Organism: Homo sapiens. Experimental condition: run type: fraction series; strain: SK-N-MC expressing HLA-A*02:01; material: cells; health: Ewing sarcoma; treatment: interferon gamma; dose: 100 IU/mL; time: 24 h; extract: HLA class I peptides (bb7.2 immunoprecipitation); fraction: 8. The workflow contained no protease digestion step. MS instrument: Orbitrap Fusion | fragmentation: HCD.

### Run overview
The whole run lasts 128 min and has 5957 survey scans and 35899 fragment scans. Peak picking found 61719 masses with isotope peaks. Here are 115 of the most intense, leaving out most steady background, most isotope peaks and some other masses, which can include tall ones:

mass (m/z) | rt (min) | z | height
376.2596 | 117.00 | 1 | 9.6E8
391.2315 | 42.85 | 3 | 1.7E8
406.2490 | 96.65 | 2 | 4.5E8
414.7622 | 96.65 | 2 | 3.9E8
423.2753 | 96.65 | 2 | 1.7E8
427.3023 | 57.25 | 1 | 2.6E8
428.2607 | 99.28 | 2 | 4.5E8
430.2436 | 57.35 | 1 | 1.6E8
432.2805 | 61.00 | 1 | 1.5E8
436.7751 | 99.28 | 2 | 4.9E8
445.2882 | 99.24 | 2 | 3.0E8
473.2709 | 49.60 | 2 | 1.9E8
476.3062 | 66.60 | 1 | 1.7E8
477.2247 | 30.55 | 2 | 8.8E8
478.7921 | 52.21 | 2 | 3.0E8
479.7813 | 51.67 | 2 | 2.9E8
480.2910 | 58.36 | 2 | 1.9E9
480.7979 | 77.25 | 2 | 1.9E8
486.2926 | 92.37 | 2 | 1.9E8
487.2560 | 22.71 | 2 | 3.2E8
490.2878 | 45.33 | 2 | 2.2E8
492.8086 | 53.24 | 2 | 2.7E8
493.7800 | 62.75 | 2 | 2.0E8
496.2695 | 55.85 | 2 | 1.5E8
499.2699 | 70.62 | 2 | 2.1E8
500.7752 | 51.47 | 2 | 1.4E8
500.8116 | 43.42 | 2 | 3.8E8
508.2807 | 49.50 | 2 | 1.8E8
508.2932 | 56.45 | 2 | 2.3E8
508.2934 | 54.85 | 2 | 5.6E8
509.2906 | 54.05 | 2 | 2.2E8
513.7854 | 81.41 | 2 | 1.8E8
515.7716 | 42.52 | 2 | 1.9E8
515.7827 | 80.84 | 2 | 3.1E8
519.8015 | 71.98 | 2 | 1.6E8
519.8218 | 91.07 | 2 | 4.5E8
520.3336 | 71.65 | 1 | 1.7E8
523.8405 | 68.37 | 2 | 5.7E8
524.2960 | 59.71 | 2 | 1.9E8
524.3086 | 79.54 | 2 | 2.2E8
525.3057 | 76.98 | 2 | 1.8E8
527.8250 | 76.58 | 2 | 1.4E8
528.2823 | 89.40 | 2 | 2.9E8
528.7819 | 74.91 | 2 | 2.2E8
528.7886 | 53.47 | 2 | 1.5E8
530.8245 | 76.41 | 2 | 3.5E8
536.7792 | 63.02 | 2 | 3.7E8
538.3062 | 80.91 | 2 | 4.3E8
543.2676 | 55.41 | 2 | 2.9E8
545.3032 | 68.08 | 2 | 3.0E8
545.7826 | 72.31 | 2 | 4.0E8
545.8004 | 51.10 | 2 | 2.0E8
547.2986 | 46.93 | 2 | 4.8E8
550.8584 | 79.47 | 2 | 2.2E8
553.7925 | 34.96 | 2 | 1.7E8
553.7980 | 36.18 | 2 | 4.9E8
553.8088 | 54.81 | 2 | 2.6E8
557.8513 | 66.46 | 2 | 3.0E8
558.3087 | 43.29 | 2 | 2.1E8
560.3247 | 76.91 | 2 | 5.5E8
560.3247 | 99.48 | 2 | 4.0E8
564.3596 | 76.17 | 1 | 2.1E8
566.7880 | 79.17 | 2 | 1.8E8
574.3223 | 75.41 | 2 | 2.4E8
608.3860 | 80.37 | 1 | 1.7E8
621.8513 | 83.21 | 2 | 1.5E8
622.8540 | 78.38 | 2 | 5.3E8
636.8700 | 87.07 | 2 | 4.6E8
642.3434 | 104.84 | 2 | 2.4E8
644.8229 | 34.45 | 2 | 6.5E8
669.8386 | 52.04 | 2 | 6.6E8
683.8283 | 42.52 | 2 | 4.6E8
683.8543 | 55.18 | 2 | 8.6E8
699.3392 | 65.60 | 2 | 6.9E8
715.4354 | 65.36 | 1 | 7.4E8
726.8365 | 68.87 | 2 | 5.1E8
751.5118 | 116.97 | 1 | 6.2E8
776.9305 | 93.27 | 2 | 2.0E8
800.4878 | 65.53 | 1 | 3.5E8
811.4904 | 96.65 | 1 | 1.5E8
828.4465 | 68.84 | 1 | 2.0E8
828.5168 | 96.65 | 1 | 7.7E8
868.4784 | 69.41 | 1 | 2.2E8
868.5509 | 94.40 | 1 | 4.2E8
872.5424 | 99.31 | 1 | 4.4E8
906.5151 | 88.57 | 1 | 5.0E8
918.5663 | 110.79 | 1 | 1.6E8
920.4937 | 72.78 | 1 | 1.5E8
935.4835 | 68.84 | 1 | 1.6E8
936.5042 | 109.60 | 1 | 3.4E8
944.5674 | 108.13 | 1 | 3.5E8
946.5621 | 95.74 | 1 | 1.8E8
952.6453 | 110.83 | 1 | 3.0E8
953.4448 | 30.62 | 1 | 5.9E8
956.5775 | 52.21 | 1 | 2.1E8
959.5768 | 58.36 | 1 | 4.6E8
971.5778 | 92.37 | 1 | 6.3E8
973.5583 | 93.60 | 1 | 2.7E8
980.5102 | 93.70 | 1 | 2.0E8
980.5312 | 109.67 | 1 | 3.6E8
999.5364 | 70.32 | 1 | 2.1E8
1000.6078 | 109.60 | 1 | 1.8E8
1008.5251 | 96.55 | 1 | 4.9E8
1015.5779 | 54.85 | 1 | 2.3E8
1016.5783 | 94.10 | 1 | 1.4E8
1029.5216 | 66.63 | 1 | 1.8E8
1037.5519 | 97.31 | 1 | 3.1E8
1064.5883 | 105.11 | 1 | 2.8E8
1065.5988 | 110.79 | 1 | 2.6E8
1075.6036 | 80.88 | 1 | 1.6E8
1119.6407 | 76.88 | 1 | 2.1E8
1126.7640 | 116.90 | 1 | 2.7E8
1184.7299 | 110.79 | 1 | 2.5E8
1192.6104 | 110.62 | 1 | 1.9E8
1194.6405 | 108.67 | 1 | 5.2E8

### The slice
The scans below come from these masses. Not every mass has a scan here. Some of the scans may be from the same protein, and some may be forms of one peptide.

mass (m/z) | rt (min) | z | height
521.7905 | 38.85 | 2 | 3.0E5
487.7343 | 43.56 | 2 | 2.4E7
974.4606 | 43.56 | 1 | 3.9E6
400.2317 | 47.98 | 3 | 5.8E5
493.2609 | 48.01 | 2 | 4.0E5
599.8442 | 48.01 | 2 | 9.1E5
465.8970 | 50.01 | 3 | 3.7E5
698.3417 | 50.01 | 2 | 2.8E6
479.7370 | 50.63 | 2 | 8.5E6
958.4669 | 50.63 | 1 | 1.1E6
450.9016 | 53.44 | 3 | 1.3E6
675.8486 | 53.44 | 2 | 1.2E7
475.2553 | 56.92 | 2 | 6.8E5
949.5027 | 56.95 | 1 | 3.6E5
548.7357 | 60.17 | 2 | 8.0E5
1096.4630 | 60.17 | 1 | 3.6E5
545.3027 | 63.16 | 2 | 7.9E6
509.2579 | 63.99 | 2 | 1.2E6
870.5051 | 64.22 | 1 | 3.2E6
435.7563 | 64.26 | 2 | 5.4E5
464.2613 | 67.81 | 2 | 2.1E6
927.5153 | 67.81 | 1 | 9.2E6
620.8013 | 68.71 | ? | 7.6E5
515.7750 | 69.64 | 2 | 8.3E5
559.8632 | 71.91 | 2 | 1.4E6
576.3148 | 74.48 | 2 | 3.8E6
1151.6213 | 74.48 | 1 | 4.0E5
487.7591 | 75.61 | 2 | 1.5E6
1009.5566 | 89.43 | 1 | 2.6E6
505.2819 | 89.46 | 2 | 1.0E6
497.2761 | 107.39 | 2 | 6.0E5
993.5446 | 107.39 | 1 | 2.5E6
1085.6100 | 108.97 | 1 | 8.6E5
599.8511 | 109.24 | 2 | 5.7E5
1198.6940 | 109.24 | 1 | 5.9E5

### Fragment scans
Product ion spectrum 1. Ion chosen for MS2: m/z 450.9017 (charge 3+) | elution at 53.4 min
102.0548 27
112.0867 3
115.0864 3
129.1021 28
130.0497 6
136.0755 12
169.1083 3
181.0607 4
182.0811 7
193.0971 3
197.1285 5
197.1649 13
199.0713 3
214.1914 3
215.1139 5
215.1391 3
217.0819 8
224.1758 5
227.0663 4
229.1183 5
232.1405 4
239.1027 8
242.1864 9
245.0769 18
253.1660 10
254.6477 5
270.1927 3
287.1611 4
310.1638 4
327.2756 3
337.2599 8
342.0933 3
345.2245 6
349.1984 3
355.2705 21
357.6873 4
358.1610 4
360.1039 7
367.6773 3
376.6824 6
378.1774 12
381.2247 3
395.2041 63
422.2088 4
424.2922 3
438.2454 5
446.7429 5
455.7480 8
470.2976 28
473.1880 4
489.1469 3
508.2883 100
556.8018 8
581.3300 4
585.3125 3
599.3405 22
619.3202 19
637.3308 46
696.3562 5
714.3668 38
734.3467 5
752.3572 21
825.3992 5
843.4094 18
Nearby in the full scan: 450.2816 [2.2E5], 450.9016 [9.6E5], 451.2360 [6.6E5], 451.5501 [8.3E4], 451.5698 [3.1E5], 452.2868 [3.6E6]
Marked peaks: y4 at 508.2883, y3 at 395.2041, y5 at 637.3308, b6 at 714.3668, b4 at 470.2976, imm(E) at 102.0548, b5 at 599.3405, b3 at 355.2705, y6 at 752.3572, y5-H2O at 619.3202, b7 at 843.4094, internal-DE at 245.0769, y3-NH3 at 378.1774, imm(Y) at 136.0755, b2 at 242.1864, b3-H2O at 337.2599, b9^2+ at 556.8018, y2 at 239.1027, internal-DE-CO at 217.0819, internal-DED at 360.1039, y1 at 182.0811, y6^2+ at 376.6824, b2-H2O at 224.1758, y4^2+ at 254.6477, b6-H2O at 696.3562, y6-H2O at 734.3467, b7-H2O at 825.3992, internal-LD at 229.1183, b7^2+ at 422.2088, internal-LDED at 473.1880, internal-DE-H2O at 227.0663, b6^2+ at 357.6873, b5-H2O at 581.3300, y5-H2O^2+ at 310.1638, internal-LDE at 358.1610, y6-H2O^2+ at 367.6773, imm(R-NH3) at 112.0867, b10^2+ at 585.3125, internal-IR at 270.1927, internal-DEDE at 489.1469, a2 at 214.1914, internal-DED-H2O at 342.0933, a3 at 327.2756
Best hit: KLLDEDEIRGY (high, 99%)

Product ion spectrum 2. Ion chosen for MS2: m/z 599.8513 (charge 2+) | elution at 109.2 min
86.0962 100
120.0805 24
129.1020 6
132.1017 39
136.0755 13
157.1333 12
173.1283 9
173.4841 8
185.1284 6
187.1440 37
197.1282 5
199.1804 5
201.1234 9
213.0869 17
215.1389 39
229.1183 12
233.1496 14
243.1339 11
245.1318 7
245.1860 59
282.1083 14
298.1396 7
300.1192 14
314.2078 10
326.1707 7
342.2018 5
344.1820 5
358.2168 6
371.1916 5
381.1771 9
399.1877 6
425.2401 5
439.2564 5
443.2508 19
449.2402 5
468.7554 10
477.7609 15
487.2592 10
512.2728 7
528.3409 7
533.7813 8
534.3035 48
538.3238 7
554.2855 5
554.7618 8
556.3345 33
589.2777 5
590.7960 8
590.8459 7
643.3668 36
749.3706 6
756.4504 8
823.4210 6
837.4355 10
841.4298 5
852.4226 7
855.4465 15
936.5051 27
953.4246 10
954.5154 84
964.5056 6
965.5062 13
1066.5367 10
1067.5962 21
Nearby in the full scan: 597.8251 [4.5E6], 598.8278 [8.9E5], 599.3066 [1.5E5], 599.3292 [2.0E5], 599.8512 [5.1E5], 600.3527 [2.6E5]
Marked peaks: imm(L/I) at 86.0962, b9 at 954.5154, y2 at 245.1860, y1 at 132.1017, b2 at 215.1389, a2 at 187.1440, y6 at 643.3668, b5 at 556.3345, b9-H2O at 936.5051, b10 at 1067.5962, b4 at 443.2508, internal-PD at 213.0869, b8 at 855.4465, internal-PDS-H2O at 282.1083, internal-PDS at 300.1192, internal-VE at 229.1183, internal-EL at 243.1339, b8-H2O at 837.4355, b3 at 314.2078, internal-VE-CO at 201.1234, y7 at 756.4504, internal-PDSVL at 512.2728, internal-LPD at 326.1707, b5-H2O at 538.3238, prec-H2O^2+ at 590.8459, a5 at 528.3409, internal-PDSV at 399.1877, b4-H2O at 425.2401, internal-LVE at 342.2018, b2-H2O at 197.1282, internal-VELP at 439.2564
Best hit: TLVELPDSVLL (high, 99%)

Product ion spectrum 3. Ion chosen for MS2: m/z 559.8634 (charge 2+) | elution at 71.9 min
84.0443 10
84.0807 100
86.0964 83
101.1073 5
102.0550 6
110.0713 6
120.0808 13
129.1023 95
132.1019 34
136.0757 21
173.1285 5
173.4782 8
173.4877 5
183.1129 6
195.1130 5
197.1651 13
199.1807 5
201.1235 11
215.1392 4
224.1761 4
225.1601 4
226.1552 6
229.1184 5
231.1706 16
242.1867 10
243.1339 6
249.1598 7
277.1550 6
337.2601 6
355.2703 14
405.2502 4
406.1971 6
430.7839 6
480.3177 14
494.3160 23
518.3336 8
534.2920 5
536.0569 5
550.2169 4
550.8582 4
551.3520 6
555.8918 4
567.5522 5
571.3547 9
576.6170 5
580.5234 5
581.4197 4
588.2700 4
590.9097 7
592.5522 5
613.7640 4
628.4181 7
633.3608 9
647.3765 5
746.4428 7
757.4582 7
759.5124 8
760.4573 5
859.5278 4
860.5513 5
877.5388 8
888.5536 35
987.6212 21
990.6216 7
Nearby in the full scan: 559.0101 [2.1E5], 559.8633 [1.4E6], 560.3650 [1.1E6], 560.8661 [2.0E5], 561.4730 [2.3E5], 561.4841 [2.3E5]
Marked peaks: imm(K-NH3) at 84.0807, imm(L/I) at 86.0964, b7 at 888.5536, y1 at 132.1019, b8^2+ at 494.3160, imm(Y) at 136.0757, b8 at 987.6212, y2 at 231.1706, b3 at 355.2703, internal-EV-CO at 201.1235, b2 at 242.1867, imm(E-H2O) at 84.0443, y7 at 877.5388, b6 at 759.5124, internal-LLKY at 518.3336, y6-H2O at 746.4428, internal-YI-CO at 249.1598, y8 at 990.6216, b5-H2O at 628.4181, internal-YIE at 406.1971, internal-YI at 277.1550, prec-NH3^2+ at 551.3520, imm(E) at 102.0550, internal-IE at 243.1339, b3-H2O at 337.2601, internal-KYIE at 534.2920, internal-EV at 229.1184, a1 at 101.1073, b2-H2O at 224.1761, internal-IE-CO at 215.1392, internal-LKY at 405.2502, y7-H2O at 859.5278, b2-NH3 at 225.1601, prec-H2O^2+ at 550.8582
Best hit: KLLKYIEVI (high, 99%)

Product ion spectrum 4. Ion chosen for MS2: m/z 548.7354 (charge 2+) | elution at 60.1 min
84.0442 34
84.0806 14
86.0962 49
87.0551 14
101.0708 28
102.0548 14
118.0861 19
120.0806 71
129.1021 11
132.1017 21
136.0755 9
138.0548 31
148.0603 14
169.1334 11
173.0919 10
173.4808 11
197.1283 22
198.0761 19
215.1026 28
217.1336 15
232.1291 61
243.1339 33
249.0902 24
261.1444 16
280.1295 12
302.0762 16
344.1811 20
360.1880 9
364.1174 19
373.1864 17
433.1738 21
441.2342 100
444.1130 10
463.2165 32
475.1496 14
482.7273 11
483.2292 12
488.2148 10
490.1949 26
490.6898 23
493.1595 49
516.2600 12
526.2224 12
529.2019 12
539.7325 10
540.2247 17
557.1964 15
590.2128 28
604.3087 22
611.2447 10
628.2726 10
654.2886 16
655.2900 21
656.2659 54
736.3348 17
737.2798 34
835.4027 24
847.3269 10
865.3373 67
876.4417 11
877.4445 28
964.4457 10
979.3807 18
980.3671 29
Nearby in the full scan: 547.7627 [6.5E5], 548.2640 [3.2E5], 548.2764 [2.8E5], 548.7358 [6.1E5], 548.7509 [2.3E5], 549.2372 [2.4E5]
Marked peaks: imm(F) at 120.0806, b7 at 865.3373, y2 at 232.1291, b4 at 493.1595, imm(E-H2O) at 84.0442, b6 at 737.2798, imm(Q) at 101.0708, y2-NH3 at 215.1026, b5 at 590.2128, b2 at 249.0902, y5 at 604.3087, b3 at 364.1174, y1 at 118.0861, b8 at 979.3807, internal-PFQ at 373.1864, prec-NH3^2+ at 540.2247, imm(N) at 87.0551, imm(E) at 102.0548, b4-H2O at 475.1496, prec-H2O^2+ at 539.7325, b7-H2O at 847.3269, y3 at 360.1880
Best hit: M(ox)TDEPFQNV (high, 99%)

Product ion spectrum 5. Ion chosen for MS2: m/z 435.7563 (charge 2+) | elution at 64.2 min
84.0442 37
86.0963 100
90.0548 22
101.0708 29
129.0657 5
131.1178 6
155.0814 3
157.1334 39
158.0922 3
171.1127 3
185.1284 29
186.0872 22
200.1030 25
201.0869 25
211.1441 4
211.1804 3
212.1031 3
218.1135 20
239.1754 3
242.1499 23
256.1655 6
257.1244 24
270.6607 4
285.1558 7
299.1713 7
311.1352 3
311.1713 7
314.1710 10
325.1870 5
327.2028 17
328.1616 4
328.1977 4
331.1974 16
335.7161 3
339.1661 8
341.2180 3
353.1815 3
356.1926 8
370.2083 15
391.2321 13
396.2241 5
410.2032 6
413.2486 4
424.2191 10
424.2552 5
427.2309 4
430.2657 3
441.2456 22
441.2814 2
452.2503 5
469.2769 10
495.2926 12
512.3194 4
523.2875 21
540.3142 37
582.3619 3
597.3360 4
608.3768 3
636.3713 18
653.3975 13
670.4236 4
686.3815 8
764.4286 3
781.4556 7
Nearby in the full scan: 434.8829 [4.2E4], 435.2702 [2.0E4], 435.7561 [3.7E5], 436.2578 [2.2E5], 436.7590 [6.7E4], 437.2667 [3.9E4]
Marked peaks: imm(L/I) at 86.0963, a2 at 157.1334, b6 at 540.3142, imm(Q-NH3) at 84.0442, b2 at 185.1284, imm(Q) at 101.0708, y2-H2O at 200.1030, y2-NH3 at 201.0869, internal-ANA at 257.1244, internal-LQ at 242.1499, y1 at 90.0548, b5 at 441.2456, internal-AN at 186.0872, b6-NH3 at 523.2875, y2 at 218.1135, b7-NH3 at 636.3713, y3 at 331.1974, b4 at 370.2083, b7 at 653.3975, y3-NH3 at 314.1710, b5-NH3 at 424.2191, internal-ANAV at 356.1926, y7 at 686.3815, internal-NAV at 285.1558, b8 at 781.4556, internal-LAN at 299.1713, b3 at 256.1655, a6 at 512.3194, a5 at 413.2486, internal-AN-CO at 158.0922, internal-VLQ at 341.2180, b8-NH3 at 764.4286, y4 at 430.2657, b4-NH3 at 353.1815, internal-AV at 171.1127
Best hit: ALANAVLQA (high, 99%)

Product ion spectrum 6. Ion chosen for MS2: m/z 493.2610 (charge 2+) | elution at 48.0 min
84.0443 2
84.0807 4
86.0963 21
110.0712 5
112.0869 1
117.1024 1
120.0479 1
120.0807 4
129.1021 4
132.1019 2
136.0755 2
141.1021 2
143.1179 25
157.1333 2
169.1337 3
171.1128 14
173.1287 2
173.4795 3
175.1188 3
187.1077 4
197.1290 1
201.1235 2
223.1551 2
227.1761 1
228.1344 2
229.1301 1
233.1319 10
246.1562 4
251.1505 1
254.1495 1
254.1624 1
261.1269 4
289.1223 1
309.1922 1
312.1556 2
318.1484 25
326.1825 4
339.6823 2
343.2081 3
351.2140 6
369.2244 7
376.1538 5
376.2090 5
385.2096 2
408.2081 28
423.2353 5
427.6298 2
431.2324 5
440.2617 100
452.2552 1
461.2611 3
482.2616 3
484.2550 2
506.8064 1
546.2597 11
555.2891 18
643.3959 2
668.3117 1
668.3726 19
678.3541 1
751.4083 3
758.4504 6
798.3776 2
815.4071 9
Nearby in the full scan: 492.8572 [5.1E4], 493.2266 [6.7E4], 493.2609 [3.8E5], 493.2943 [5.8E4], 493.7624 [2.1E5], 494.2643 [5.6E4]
Marked peaks: y4 at 440.2617, b3 at 318.1484, imm(L/I) at 86.0963, y6 at 668.3726, y5 at 555.2891, b5 at 546.2597, internal-PPR at 351.2140, y4-NH3 at 423.2353, b4 at 431.2324, b2 at 187.1077, y2 at 246.1562, y3-NH3 at 326.1825, y3 at 343.2081, prec-H2O^2+ at 484.2550, imm(R-NH3) at 112.0869, internal-PR at 254.1624, y2-NH3 at 229.1301
Best hit: VSMIDPPRA (high, 99%)

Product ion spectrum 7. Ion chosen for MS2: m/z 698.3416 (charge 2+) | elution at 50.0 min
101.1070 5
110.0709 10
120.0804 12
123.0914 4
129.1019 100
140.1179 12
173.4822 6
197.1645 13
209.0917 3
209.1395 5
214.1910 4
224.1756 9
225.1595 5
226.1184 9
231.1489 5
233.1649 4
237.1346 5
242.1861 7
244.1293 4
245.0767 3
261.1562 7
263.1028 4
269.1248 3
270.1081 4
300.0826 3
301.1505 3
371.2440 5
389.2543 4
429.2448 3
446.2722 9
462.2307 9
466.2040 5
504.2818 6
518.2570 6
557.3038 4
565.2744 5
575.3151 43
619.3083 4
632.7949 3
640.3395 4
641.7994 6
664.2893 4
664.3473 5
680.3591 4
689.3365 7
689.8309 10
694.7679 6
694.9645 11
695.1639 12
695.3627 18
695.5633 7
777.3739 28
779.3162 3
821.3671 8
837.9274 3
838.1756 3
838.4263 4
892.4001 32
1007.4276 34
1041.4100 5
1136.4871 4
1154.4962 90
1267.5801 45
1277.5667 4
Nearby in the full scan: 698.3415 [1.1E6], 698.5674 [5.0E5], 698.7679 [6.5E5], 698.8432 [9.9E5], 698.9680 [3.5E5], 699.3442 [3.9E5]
Marked peaks: y10 at 1154.4962, y11 at 1267.5801, y5 at 575.3151, y9 at 1007.4276, y8 at 892.4001, y7 at 777.3739, imm(F) at 120.0804, prec-NH3^2+ at 689.8309, b2-H2O at 224.1756, y4 at 446.2722, b7 at 821.3671, b2 at 242.1861, prec-H2O^2+ at 689.3365, b4 at 504.2818, b2-NH3 at 225.1595, a1 at 101.1070, b3-H2O at 371.2440, b5 at 619.3083, b3 at 389.2543, y5-H2O at 557.3038, a2 at 214.1910, y10-H2O at 1136.4871, internal-FD at 263.1028, y4-NH3 at 429.2448, internal-DE at 245.0767, b11^2+ at 632.7949
Best hit: KLFDDSDERGTL (high, 99%)

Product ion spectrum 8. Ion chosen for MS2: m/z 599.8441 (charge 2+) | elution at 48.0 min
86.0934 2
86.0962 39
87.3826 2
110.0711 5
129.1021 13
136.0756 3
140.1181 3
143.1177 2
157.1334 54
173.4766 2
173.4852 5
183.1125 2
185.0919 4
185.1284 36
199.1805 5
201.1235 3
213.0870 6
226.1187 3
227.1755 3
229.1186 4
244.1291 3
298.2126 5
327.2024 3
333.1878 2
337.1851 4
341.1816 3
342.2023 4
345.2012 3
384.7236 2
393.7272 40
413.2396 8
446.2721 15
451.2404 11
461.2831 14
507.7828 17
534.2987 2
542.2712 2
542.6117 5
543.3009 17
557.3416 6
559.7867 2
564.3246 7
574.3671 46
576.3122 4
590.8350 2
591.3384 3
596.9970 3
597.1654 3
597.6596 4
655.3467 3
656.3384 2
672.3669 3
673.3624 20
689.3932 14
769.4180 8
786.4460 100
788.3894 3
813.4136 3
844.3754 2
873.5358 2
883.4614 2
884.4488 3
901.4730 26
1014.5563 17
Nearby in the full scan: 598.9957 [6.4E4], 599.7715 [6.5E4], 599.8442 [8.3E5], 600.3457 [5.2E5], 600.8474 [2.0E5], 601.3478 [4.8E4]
Marked peaks: y7 at 786.4460, a2 at 157.1334, y5 at 574.3671, y7^2+ at 393.7272, imm(L/I) at 86.0962, b2 at 185.1284, y8 at 901.4730, y9 at 1014.5563, y9^2+ at 507.7828, y4 at 446.2721, y6 at 689.3932, y8^2+ at 451.2404, y7-NH3 at 769.4180, b4 at 413.2396, y10^2+ at 564.3246, internal-DP at 213.0870, y5-NH3 at 557.3416, b3 at 298.2126, internal-LL-CO at 199.1805, internal-LLD at 342.2023, internal-LD at 229.1186, internal-DP-CO at 185.0919, y6^2+ at 345.2012, internal-LD-CO at 201.1235, internal-PDK at 341.1816, internal-DK at 244.1291, y8-NH3 at 884.4488, internal-LL at 227.1755, prec-H2O^2+ 13C at 591.3384, y6-NH3 at 672.3669, y8-H2O at 883.4614, prec-H2O^2+ at 590.8350, y7-H2O^2+ at 384.7236, b10^2+ at 534.2987
Best hit: ALLDPDKGTRL (high, 99%)

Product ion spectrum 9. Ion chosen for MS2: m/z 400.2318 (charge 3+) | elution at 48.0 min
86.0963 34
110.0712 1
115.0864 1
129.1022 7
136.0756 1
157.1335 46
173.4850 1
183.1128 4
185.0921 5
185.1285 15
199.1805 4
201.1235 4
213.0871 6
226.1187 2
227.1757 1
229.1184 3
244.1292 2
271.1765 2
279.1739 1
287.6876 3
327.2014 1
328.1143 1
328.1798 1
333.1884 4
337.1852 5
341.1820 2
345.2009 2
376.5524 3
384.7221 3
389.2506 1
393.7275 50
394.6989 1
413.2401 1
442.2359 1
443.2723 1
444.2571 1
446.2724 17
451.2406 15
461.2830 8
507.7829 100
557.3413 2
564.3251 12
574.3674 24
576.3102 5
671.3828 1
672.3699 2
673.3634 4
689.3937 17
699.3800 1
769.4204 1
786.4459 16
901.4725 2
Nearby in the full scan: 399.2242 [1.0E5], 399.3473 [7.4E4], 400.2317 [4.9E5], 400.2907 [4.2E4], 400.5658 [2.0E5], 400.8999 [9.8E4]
Same neutral mass as scan 8, at another charge and at about the same time. Recurring here: scan 8's y6, y6^2+, y7, y7^2+, y8, y8^2+, y9^2+ and y10^2+.
Marked peaks: y9^2+ at 507.7829, y7^2+ at 393.7275, a2 at 157.1335, imm(L/I) at 86.0963, y5 at 574.3674, y6 at 689.3937, y4 at 446.2724, y7 at 786.4459, b2 at 185.1285, y8^2+ at 451.2406, y10^2+ at 564.3251, internal-DP at 213.0871, internal-DP-CO at 185.0921, internal-LD-CO at 201.1235, internal-LL-CO at 199.1805, internal-LD at 229.1184, y7-H2O^2+ at 384.7221, y10^3+ at 376.5524, y5^2+ at 287.6876, y5-NH3 at 557.3413, y8 at 901.4725, y6^2+ at 345.2009, internal-DK at 244.1292, internal-PDK at 341.1820, y6-NH3 at 672.3699, y2-NH3 at 271.1765, y7-NH3 at 769.4204, y5-NH3^2+ at 279.1739, internal-LL at 227.1757, y8-H2O^2+ at 442.2359, y3 at 389.2506, y6-H2O at 671.3828, internal-KGTR at 443.2723, b4 at 413.2401, internal-DPD at 328.1143
Best hit: ALLDPDKGTRL (high, 99%)

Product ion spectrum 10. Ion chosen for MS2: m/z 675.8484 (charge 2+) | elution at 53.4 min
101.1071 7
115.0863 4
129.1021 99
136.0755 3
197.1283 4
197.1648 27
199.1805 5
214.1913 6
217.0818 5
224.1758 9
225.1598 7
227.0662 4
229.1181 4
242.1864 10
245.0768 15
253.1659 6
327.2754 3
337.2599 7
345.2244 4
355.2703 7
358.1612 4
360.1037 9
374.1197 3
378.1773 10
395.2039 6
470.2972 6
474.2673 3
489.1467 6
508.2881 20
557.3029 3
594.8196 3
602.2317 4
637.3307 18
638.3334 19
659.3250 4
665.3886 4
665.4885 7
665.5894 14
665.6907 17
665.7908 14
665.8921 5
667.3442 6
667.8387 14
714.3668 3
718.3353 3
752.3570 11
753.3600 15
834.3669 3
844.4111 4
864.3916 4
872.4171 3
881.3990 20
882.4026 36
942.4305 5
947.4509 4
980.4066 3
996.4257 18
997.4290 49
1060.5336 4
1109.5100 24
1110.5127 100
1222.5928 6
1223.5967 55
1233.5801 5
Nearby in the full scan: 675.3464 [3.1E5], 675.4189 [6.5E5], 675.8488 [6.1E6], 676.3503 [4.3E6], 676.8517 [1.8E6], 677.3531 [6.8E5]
The same neutral mass as scan 1, in a different charge state and at about the same time. Recurring here: that scan's b2, b3, b4, b6, y3, y4, y5 and y6.
Marked peaks: y9 at 1109.5100, y7 at 881.3990, y4 at 508.2881, y5 at 637.3307, y8 at 996.4257, y6 at 752.3570, b2 at 242.1864, y3-NH3 at 378.1773, internal-DED at 360.1037, b2-H2O at 224.1758, a1 at 101.1071, b3-H2O at 337.2599, b3 at 355.2703, b2-NH3 at 225.1598, y3 at 395.2039, y10 at 1222.5928, b4 at 470.2972, internal-DEDE at 489.1467, a2 at 214.1913, internal-LDE at 358.1612, internal-EDE at 374.1197, imm(Y) at 136.0755, a3 at 327.2754, b6 at 714.3668
Best hit: KLLDEDEIRGY (high, 99%)

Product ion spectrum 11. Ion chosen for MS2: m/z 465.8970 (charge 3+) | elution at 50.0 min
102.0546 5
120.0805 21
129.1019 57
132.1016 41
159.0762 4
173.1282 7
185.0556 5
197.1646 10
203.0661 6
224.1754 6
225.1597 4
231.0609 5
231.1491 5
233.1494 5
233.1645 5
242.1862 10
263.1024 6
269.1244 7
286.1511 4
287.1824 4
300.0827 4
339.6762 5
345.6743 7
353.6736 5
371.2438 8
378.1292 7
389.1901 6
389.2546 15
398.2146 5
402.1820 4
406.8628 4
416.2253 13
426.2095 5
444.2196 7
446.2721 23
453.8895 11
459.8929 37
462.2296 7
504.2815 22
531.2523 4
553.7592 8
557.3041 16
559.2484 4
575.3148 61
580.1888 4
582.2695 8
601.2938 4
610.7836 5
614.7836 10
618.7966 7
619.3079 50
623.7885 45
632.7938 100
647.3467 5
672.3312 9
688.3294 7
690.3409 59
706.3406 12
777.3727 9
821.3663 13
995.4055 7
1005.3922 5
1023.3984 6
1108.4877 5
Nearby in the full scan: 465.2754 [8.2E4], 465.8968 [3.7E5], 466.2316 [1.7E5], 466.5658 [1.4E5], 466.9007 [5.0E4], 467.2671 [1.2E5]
The same neutral mass as scan 7, in a different charge state and at about the same time. Recurring here: scan 7's b3, b4, b5, b7, b11^2+, y4, y5 and y7.
Marked peaks: b11^2+ at 632.7938, y5 at 575.3148, y6 at 690.3409, b5 at 619.3079, b11-H2O^2+ at 623.7885, y1 at 132.1016, prec-H2O^3+ at 459.8929, y4 at 446.2721, b4 at 504.2815, imm(F) at 120.0805, y5-H2O at 557.3041, b3 at 389.2546, b7 at 821.3663, b6 at 706.3406, b2 at 242.1862, y7 at 777.3727, y6-H2O at 672.3312, b9^2+ at 553.7592, b10^2+ at 582.2695, b3-H2O at 371.2438, y6^2+ at 345.6743, b6-H2O at 688.3294, internal-FDD at 378.1292, internal-ERGT at 444.2196, b2-H2O at 224.1754, internal-DS at 203.0661, internal-FD at 263.1024, y7^2+ at 389.1901, internal-DS-H2O at 185.0556, y2 at 233.1494, b6^2+ at 353.6736, internal-DD at 231.0609, imm(E) at 102.0546, b7-H2O^2+ at 402.1820, internal-GT at 159.0762, internal-ER at 286.1511, b5-H2O at 601.2938, b2-NH3 at 225.1597
Best hit: KLFDDSDERGTL (high, 99%)

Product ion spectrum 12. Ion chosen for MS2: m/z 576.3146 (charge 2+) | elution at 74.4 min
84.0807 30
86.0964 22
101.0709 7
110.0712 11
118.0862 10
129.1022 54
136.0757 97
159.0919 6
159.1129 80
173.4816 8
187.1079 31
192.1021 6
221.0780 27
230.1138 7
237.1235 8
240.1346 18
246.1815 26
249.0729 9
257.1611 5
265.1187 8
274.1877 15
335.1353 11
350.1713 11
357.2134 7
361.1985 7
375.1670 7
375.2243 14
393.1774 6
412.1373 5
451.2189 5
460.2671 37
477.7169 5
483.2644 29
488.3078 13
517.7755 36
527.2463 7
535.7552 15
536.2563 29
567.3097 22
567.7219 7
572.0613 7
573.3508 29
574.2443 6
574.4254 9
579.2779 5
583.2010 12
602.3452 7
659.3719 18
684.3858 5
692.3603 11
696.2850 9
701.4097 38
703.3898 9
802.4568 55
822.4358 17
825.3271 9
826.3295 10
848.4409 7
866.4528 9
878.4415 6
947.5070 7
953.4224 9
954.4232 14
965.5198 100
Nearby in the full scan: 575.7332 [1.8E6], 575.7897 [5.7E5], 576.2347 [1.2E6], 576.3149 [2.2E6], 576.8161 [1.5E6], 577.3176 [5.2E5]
Marked peaks: y7 at 965.5198, imm(Y) at 136.0757, a2 at 159.1129, y6 at 802.4568, y5 at 701.4097, y3 at 460.2671, b8^2+ at 517.7755, b2 at 187.1079, y7^2+ at 483.2644, y4 at 573.3508, prec-H2O^2+ at 567.3097, imm(L/I) at 86.0964, y2 at 274.1877, b3 at 350.1713, b6 at 692.3603, y1 at 118.0862, internal-YT-CO at 237.1235, internal-YT at 265.1187, y7-H2O at 947.5070, internal-TQ at 230.1138, internal-YTQ-H2O at 375.1670, imm(Q) at 101.0709, b7 at 878.4415, internal-YTQ at 393.1774, imm(W) at 159.0919, b4 at 451.2189, b5 at 579.2779, y2-NH3 at 257.1611, y5-NH3 at 684.3858
Best hit: SVYTQIWRV (high, 99%)

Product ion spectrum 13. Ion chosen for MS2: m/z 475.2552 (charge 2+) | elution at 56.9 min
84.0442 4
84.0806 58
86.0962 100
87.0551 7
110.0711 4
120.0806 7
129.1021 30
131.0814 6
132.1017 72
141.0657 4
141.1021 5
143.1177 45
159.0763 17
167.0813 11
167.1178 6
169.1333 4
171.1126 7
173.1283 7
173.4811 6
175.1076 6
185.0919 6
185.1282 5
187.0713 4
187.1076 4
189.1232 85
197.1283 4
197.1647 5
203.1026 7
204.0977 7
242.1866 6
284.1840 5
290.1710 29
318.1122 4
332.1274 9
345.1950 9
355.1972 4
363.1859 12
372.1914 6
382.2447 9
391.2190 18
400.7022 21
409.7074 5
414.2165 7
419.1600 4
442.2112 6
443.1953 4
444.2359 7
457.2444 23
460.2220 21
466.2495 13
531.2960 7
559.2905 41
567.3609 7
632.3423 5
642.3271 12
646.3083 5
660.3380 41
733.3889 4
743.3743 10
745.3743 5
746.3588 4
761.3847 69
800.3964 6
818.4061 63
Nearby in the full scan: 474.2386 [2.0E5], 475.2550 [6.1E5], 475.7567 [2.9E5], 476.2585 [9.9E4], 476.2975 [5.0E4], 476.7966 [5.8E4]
Marked peaks: imm(L/I) at 86.0962, y2 at 189.1232, y1 at 132.1017, b7 at 761.3847, b8 at 818.4061, imm(K-NH3) at 84.0806, b5 at 559.2905, b6 at 660.3380, y3 at 290.1710, b8-H2O^2+ at 400.7022, b4 at 460.2220, y4 at 391.2190, internal-TG at 159.0763, prec-H2O^2+ at 466.2495, b6-H2O at 642.3271, b7-H2O at 743.3743, b3 at 345.1950, internal-LCD at 332.1274, a5 at 531.2960, internal-TT at 203.1026, y2-H2O at 171.1126, b7-H2O^2+ at 372.1914, b8-H2O at 800.3964, internal-TG-CO at 131.0814, b4-H2O at 442.2112, b2 at 242.1866, internal-TT-CO at 175.1076, internal-TT-H2O at 185.0919, b8^2+ at 409.7074, a6 at 632.3423, internal-TG-H2O at 141.0657, a7 at 733.3889, internal-CDVT at 419.1600, internal-CDV at 318.1122, b4-NH3 at 443.1953
Best hit: KLCDVTTGL (high, 99%)

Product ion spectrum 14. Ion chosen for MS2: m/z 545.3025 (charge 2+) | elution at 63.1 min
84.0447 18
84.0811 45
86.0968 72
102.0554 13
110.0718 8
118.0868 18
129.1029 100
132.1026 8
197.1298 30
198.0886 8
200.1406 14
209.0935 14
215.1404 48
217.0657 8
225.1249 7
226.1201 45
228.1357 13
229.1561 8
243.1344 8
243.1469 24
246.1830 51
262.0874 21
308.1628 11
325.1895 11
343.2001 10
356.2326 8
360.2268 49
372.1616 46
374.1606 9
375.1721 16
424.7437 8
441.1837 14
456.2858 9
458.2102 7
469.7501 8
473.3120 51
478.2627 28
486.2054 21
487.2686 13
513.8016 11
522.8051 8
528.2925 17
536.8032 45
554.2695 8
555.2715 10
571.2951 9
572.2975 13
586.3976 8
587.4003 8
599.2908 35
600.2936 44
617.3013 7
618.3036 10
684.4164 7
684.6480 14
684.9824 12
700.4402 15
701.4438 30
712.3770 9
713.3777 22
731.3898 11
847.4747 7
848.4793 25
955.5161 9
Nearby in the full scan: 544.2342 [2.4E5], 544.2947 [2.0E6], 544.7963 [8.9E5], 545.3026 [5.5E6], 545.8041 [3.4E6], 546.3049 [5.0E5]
Marked peaks: imm(L/I) at 86.0968, y2 at 246.1830, y4 at 473.3120, y3 at 360.2268, a2 at 215.1404, b3-H2O at 372.1616, imm(K-NH3) at 84.0811, b5-H2O at 599.2908, b4-H2O at 486.2054, y1 at 118.0868, imm(E-H2O) at 84.0447, internal-LM(ox)N at 375.1721, y6 at 700.4402, a1 at 102.0554, y3-NH3 at 343.2001, b6-H2O at 712.3770, y4-NH3 at 456.2858, b2 at 243.1344, y5 at 586.3976, y2-NH3 at 229.1561, internal-LNK at 356.2326, b2-H2O at 225.1249, y7 at 847.4747, b5 at 617.3013
Best hit: ELM(ox)NILNKV (high, 99%)

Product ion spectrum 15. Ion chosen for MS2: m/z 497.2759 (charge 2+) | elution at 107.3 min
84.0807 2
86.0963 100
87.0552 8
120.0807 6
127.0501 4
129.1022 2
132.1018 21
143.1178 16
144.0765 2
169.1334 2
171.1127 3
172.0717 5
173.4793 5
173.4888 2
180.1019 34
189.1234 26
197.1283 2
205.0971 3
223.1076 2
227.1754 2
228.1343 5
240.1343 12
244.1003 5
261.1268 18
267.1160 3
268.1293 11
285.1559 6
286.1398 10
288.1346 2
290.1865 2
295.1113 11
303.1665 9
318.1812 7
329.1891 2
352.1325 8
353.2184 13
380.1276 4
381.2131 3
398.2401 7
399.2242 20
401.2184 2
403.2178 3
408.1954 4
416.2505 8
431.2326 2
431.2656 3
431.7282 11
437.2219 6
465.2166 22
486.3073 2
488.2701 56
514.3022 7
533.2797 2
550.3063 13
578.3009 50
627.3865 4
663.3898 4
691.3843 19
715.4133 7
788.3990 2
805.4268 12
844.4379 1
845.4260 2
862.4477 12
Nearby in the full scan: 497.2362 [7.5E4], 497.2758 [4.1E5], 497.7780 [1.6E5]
Marked peaks: imm(L/I) at 86.0963, prec-H2O^2+ at 488.2701, b5 at 578.3009, y2 at 189.1234, b4 at 465.2166, y1 at 132.1018, y4-NH3 at 399.2242, b6 at 691.3843, b2 at 261.1268, a5 at 550.3063, b7 at 805.4268, b8 at 862.4477, internal-M(ox)F at 295.1113, y3-NH3 at 286.1398, y3 at 303.1665, y4 at 416.2505, internal-M(ox)FG at 352.1325, imm(N) at 87.0552, b5-CH4SO at 514.3022, y4-H2O at 398.2401, internal-FGI at 318.1812, a4 at 437.2219, imm(F) at 120.0807, y3-H2O at 285.1559, internal-LN at 228.1343, internal-NG at 172.0717, b3 at 408.1954, b6-CH4SO at 627.3865, a6 at 663.3898, y2-H2O at 171.1127, internal-FG at 205.0971, internal-M(ox)F-CO at 267.1160, internal-FGIL at 431.2656, b4-CH4SO at 401.2184, b7-NH3 at 788.3990, internal-IL at 227.1754, b2-CH4SO at 197.1283, internal-NG-CO at 144.0765, b8-NH3 at 845.4260, b8-H2O at 844.4379
Best hit: IM(ox)FGILNGL (high, 99%)

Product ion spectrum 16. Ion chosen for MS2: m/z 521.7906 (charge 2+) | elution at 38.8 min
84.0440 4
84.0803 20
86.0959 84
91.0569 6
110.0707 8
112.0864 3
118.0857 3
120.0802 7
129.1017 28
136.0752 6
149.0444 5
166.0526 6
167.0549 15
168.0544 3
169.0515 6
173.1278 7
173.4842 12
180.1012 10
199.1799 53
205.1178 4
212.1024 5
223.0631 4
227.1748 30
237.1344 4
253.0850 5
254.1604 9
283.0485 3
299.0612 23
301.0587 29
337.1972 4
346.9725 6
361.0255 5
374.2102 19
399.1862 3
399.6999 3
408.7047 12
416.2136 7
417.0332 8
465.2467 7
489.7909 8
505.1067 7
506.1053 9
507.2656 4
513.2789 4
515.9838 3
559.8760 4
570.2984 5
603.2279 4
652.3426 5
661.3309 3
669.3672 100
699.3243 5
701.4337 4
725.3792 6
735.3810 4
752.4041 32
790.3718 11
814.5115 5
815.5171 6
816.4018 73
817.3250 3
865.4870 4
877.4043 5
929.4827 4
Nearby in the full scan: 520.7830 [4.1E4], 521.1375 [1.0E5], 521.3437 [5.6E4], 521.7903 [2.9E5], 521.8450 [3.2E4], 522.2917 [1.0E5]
Marked peaks: y6 at 669.3672, imm(L/I) at 86.0959, y7 at 816.4018, a2 at 199.1799, y7-CH4SO at 752.4041, b2 at 227.1748, b3 at 374.2102, y7^2+ at 408.7047, internal-PR at 254.1604, prec-CH4SO^2+ at 489.7909, y4 at 416.2136, y8^2+ at 465.2467, y6-NH3 at 652.3426, internal-PN at 212.1024, y2 at 205.1178, prec-NH3^2+ at 513.2789, y8 at 929.4827, y8-CH4SO at 865.4870, y1 at 118.0857, y7-H2O^2+ at 399.6999, imm(R-NH3) at 112.0864, y4-NH3 at 399.1862
Best hit: LIM(ox)PRPNSV (high, 99%)

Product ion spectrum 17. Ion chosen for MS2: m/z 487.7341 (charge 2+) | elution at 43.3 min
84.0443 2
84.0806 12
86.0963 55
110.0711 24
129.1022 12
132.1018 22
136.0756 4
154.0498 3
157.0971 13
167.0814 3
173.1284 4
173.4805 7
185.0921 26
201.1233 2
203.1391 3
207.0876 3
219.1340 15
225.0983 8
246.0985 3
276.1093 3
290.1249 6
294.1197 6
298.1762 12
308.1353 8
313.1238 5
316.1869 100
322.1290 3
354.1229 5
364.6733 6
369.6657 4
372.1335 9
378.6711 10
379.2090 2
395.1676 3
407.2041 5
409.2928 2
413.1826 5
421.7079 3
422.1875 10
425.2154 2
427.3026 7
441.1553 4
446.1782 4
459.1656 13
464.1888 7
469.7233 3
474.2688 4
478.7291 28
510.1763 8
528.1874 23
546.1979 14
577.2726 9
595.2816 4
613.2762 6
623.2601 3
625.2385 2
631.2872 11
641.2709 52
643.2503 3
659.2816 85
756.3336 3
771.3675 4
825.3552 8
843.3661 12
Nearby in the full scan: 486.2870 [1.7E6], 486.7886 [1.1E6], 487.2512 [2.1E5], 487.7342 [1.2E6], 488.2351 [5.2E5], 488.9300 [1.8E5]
Marked peaks: y3 at 316.1869, b6 at 659.2816, imm(L/I) at 86.0963, b6-H2O at 641.2709, prec-H2O^2+ at 478.7291, internal-PS at 185.0921, imm(H) at 110.0711, b5-H2O at 528.1874, y1 at 132.1018, y2 at 219.1340, b5 at 546.1979, b4 at 459.1656, internal-PS-CO at 157.0971, b8 at 843.3661, y3-H2O at 298.1762, a6 at 631.2872, b7^2+ at 378.6711, b8^2+ at 422.1875, b3 at 372.1335, internal-HS at 225.0983, b8-H2O at 825.3552, b3-CH4SO at 308.1353, b8-H2O^2+ at 413.1826, b3-H2O at 354.1229, b6-CH4SO at 595.2816, b4-H2O at 441.1553, b7-H2O^2+ at 369.6657, b4-CH4SO at 395.1676, internal-HS-H2O at 207.0876, internal-PS-H2O at 167.0814, b7 at 756.3336, internal-HSSI at 425.2154, y2-H2O at 201.1233
Best hit: SM(ox)HSSIPSI (high, 98%)

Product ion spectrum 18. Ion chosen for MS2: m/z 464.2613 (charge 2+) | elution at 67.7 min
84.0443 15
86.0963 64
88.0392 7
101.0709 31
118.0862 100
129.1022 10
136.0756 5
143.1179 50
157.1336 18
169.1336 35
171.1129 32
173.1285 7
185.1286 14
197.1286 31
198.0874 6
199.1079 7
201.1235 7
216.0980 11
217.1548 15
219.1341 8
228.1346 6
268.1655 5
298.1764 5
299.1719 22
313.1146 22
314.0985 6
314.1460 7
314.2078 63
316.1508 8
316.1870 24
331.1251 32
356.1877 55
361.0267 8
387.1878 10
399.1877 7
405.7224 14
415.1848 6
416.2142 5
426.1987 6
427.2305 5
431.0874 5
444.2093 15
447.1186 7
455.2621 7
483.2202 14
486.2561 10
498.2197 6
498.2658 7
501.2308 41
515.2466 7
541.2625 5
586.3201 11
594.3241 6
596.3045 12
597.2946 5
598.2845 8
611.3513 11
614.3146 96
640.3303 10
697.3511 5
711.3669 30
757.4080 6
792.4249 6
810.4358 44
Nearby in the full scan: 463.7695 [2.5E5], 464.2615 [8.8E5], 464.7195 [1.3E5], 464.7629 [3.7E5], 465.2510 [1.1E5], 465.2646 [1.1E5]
Marked peaks: y1 at 118.0862, b6 at 614.3146, imm(L/I) at 86.0963, y3 at 314.2078, a2 at 143.1179, b8 at 810.4358, b5 at 501.2308, internal-PV-CO at 169.1336, internal-QSD at 331.1251, b2 at 171.1129, imm(Q) at 101.0709, internal-PV at 197.1286, b7 at 711.3669, internal-QSD-H2O at 313.1146, b3 at 299.1719, internal-QSDI at 444.2093, imm(Q-NH3) at 84.0443, y2 at 217.1548, b5-H2O at 483.2202, b6-H2O at 596.3045, internal-QS at 216.0980, a6 at 586.3201, internal-SDI at 316.1508, imm(D) at 88.0392, y7 at 757.4080, internal-VQ at 228.1346, internal-QS-H2O at 198.0874, b8-H2O at 792.4249
Best hit: AVQSDIPVV (fairly high, 95%)

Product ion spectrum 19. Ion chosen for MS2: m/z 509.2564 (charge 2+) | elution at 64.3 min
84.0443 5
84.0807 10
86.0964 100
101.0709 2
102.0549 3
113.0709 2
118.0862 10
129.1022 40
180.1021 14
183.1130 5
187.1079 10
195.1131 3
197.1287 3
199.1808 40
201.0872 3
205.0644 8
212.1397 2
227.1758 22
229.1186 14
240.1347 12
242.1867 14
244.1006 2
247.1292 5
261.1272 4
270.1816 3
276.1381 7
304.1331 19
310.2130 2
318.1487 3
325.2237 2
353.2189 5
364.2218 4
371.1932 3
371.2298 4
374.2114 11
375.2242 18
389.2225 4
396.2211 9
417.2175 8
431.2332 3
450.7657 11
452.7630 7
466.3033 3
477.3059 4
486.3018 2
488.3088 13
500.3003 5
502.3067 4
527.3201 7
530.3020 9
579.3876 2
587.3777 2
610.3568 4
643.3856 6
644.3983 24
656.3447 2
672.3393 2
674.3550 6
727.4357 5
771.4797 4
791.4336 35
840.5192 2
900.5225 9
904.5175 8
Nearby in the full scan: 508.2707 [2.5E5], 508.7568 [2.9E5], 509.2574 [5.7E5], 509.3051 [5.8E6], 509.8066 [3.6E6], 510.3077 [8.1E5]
Marked peaks: none made
Best hit: no confident match
A peptide near this m/z would explain some peaks: ILM(ox)GVLKEV/2 at m/z 509.30, with y1 at 118.0862, b2 at 227.1758, y2 at 247.1292, b3 at 374.2114, y3 at 375.2242, b4 at 431.2332, y4 at 488.3088, b5 at 530.3020, y5 at 587.3777, b6 at 643.3856, y6 at 644.3983, b7 at 771.4797, y7 at 791.4336, b8 at 900.5225, y8 at 904.5175

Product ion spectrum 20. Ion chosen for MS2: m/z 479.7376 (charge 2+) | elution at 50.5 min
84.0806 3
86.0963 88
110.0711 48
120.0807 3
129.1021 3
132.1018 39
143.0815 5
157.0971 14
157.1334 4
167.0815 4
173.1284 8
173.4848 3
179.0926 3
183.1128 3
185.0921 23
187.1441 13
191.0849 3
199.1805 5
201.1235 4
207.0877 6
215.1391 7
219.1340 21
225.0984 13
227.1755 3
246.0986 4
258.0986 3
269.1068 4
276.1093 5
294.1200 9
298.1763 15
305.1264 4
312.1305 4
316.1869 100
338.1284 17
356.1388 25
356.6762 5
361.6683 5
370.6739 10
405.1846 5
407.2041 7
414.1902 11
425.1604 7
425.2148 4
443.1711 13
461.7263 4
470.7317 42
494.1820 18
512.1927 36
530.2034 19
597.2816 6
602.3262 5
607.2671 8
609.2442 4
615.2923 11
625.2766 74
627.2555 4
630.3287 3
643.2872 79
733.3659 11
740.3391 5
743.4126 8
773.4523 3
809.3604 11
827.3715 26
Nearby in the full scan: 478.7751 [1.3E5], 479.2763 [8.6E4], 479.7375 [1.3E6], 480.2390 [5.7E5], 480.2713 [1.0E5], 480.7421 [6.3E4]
Relative to scan 17, this peptide measures about 15.99 Da lighter. The peaks in common include scan 17's y1, y2 and y3. Moved by the same mass: scan 17's b3 to 356.1388, b4 to 443.1711, b5 to 530.2034, b6 to 643.2872, b7 to 740.3391.
Marked peaks: y3 at 316.1869, imm(L/I) at 86.0963, b6 at 643.2872, b6-H2O at 625.2766, imm(H) at 110.0711, prec-H2O^2+ at 470.7317, y1 at 132.1018, b5-H2O at 512.1927, b8 at 827.3715, b3 at 356.1388, internal-PS at 185.0921, y2 at 219.1340, b5 at 530.2034, b3-H2O at 338.1284, y3-H2O at 298.1763, internal-PS-CO at 157.0971, b4 at 443.1711, internal-HS at 225.0984, a6 at 615.2923, b8-H2O at 809.3604, b8^2+ at 414.1902, b7^2+ at 370.6739, internal-HSS-H2O at 294.1200, b4-H2O at 425.1604, internal-HS-H2O at 207.0877, b7-H2O^2+ at 361.6683, b7 at 740.3391, b8-H2O^2+ at 405.1846, internal-PS-H2O at 167.0815, internal-HSS at 312.1305, internal-MH at 269.1068, internal-HSSI at 425.2148, y2-H2O at 201.1235, a2 at 191.0849
Best hit: SMHSSIPSI (fairly high, 95%)

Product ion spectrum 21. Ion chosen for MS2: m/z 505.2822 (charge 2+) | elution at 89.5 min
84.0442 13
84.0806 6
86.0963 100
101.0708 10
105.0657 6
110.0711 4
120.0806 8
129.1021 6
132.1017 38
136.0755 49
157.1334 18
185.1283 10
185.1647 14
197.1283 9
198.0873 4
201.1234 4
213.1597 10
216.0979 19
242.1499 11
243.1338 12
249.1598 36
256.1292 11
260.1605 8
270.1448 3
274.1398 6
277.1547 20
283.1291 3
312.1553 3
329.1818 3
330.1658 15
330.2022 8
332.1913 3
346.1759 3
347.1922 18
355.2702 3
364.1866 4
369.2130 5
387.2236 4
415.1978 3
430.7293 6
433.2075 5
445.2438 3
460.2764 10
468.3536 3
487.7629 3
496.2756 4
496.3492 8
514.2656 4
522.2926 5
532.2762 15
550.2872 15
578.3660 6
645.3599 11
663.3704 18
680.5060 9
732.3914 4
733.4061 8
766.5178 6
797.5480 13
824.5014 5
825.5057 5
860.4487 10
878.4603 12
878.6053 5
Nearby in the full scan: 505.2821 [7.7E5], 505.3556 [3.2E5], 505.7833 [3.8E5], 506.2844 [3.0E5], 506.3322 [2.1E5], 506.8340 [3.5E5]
Marked peaks: imm(L/I) at 86.0963, imm(Y) at 136.0755, y1 at 132.1017, a2 at 249.1598, b2 at 277.1547, internal-SQ at 216.0979, y3 at 347.1922, b6 at 663.3704, b5 at 550.2872, b5-H2O at 532.2762, y3-NH3 at 330.1658, internal-VL-CO at 185.1647, imm(Q-NH3) at 84.0442, b8 at 878.4603, y2-NH3 at 243.1338, b6-H2O at 645.3599, internal-SSV-H2O at 256.1292, y2-H2O at 242.1499, internal-VL at 213.1597, y4 at 460.2764, b8-H2O at 860.4487, imm(Q) at 101.0708, y7 at 733.4061, y2 at 260.1605, internal-SSV at 274.1398, b4-H2O at 433.2075, a5 at 522.2926, prec-H2O^2+ at 496.2756, internal-LSSV at 387.2236, b7-H2O at 732.3914, internal-SQ-H2O at 198.0873, b3 at 364.1866, internal-LS at 201.1234, y3-H2O at 329.1818, b3-H2O at 346.1759
Best hit: YLSSVLSQI (high, 99%)

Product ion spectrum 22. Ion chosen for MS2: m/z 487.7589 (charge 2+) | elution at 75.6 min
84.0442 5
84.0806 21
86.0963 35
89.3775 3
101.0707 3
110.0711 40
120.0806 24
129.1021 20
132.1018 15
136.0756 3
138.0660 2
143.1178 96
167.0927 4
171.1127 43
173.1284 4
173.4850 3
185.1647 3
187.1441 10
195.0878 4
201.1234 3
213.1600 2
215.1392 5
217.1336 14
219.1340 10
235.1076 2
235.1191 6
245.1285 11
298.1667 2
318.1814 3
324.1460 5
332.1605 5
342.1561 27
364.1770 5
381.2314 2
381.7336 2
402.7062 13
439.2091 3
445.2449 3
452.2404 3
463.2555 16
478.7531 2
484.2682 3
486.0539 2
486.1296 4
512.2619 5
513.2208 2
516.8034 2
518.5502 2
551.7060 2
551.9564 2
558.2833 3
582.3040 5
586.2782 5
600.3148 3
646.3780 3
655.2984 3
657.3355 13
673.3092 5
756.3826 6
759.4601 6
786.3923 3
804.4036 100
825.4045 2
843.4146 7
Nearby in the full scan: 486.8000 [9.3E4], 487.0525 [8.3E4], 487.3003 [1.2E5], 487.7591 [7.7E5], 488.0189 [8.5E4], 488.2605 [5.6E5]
Marked peaks: y7 at 804.4036, a2 at 143.1178, b2 at 171.1127, imm(H) at 110.0711, imm(L/I) at 86.0963, internal-FGH at 342.1561, imm(F) at 120.0806, y4 at 463.2555, y1 at 132.1018, internal-PF-CO at 217.1336, y6 at 657.3355, y7^2+ at 402.7062, internal-PF at 245.1285, y2 at 219.1340, b8 at 843.4146, b7 at 756.3826, internal-HP at 235.1191, internal-PFS at 332.1605, b5 at 512.2619, y5-H2O at 582.3040, internal-GH at 195.0878, internal-GH-CO at 167.0927, y5 at 600.3148, y8^2+ at 452.2404, internal-FGHP at 439.2091, y4-H2O at 445.2449, y2-H2O at 201.1234, a5 at 484.2682, b3 at 318.1814, y7-H2O at 786.3923, internal-FS at 235.1076, prec-H2O^2+ at 478.7531, b8-H2O at 825.4045
Best hit: AVFGHPFSL (high, 99%)

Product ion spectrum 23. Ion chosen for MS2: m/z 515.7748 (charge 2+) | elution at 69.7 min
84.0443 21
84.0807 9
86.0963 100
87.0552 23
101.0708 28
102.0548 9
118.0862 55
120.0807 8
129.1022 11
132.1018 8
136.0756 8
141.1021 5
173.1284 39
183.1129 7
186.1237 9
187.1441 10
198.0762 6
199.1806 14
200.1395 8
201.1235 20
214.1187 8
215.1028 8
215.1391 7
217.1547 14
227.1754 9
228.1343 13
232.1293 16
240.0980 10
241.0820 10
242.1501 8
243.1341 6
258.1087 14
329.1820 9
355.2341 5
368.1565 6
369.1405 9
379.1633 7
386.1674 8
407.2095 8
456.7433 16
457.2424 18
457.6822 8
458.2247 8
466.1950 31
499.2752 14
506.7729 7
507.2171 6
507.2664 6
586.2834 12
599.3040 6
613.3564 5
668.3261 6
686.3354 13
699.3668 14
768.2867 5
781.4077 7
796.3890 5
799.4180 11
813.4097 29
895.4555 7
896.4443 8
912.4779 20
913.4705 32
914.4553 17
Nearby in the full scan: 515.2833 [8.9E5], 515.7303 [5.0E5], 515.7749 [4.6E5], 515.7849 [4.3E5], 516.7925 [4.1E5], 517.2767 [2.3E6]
Marked peaks: imm(L/I) at 86.0963, y1 at 118.0862, b8 at 913.4705, imm(Q) at 101.0708, imm(N) at 87.0552, imm(E-H2O) at 84.0443, y2 at 232.1293, a2 at 199.1806, b6 at 686.3354, b7 at 799.4180, imm(E) at 102.0548, b2 at 227.1754, b8-NH3 at 896.4443, y2-NH3 at 215.1028, y2-H2O at 214.1187, b8-H2O at 895.4555, prec-H2O^2+ at 506.7729, b7-H2O at 781.4077, prec-NH3^2+ at 507.2664, b5 at 599.3040, b6-H2O at 668.3261, b3 at 355.2341
Best hit: LLQEDSLNV (fairly high, 95%)
Looks chimeric with: SLQEQLNVV/2 at m/z 515.28, with b2 at 201.1235, y2 at 217.1547, b3 at 329.1820, b4 at 458.2247, b5 at 586.2834, b6 at 699.3668, b7 at 813.4097, b8 at 912.4779

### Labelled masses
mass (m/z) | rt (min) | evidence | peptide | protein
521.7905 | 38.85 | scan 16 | LIM(ox)PRPNSV | TANC1
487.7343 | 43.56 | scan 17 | SM(ox)HSSIPSI | PHC3
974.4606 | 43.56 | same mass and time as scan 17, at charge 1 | SM(ox)HSSIPSI | PHC3
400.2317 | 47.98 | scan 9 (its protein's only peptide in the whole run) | ALLDPDKGTRL | DOP1B (rests on one peptide)
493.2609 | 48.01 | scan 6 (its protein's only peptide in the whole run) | VSMIDPPRA | ATP4A (rests on one peptide)
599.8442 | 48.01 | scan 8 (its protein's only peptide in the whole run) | ALLDPDKGTRL | DOP1B (rests on one peptide)
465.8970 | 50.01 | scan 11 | KLFDDSDERGTL | HTATSF1
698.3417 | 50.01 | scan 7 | KLFDDSDERGTL | HTATSF1
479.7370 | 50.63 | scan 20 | SMHSSIPSI | PHC3
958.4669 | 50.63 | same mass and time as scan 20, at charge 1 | SMHSSIPSI | PHC3
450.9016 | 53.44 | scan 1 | KLLDEDEIRGY | HTATSF1
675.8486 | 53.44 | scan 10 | KLLDEDEIRGY | HTATSF1
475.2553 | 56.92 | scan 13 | KLCDVTTGL | CFAP97
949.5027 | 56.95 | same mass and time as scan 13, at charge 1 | KLCDVTTGL | CFAP97
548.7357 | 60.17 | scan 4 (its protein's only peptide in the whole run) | M(ox)TDEPFQNV | NPY1R (rests on one peptide)
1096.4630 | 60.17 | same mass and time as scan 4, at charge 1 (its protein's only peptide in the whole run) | M(ox)TDEPFQNV | NPY1R (rests on one peptide)
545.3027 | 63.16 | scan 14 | ELM(ox)NILNKV | CAPNS1
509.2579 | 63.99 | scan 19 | no label | -
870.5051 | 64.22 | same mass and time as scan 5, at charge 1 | ALANAVLQA | LINS1
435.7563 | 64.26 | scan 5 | ALANAVLQA | LINS1
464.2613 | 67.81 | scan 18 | AVQSDIPVV | PHC3
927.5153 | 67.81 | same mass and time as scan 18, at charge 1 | AVQSDIPVV | PHC3
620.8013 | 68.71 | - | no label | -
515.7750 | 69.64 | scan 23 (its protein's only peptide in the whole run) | LLQEDSLNV | PSME2 (rests on one peptide)
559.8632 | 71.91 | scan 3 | KLLKYIEVI | LINS1
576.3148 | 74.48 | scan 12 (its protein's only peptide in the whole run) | SVYTQIWRV | RPTOR (rests on one peptide)
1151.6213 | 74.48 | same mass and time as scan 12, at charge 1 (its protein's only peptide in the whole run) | SVYTQIWRV | RPTOR (rests on one peptide)
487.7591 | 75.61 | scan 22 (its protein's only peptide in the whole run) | AVFGHPFSL | ZDHHC3 (rests on one peptide)
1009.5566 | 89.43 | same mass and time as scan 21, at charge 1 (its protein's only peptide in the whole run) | YLSSVLSQI | KBTBD2 (rests on one peptide)
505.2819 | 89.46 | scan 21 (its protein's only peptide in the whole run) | YLSSVLSQI | KBTBD2 (rests on one peptide)
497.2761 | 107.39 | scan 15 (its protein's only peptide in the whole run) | IM(ox)FGILNGL | TMEM126B (rests on one peptide)
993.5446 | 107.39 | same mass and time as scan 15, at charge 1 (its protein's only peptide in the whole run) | IM(ox)FGILNGL | TMEM126B (rests on one peptide)
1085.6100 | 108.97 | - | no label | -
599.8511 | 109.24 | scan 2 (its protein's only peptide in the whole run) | TLVELPDSVLL | FBXL12 (rests on one peptide)
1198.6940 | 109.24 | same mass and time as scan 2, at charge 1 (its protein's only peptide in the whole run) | TLVELPDSVLL | FBXL12 (rests on one peptide)

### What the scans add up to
- Scans 1, 7, 10 and 11: 2 peptides of 17S U2 SnRNP complex component HTATSF1 (HTATSF1, O43719). These scans cover residues 199-209 and 716-727 of its 755 residues.
- Scans 3 and 5: 2 peptides of Protein Lines homolog 1 (LINS1, Q8NG48). These scans cover residues 336-344 and 741-749 of its 757 residues.
- Scans 17, 18 and 20: 2 peptides of Polyhomeotic-like protein 3 (PHC3, Q8NDX5). These scans cover residues 190-198 and 680-688 of its 983 residues.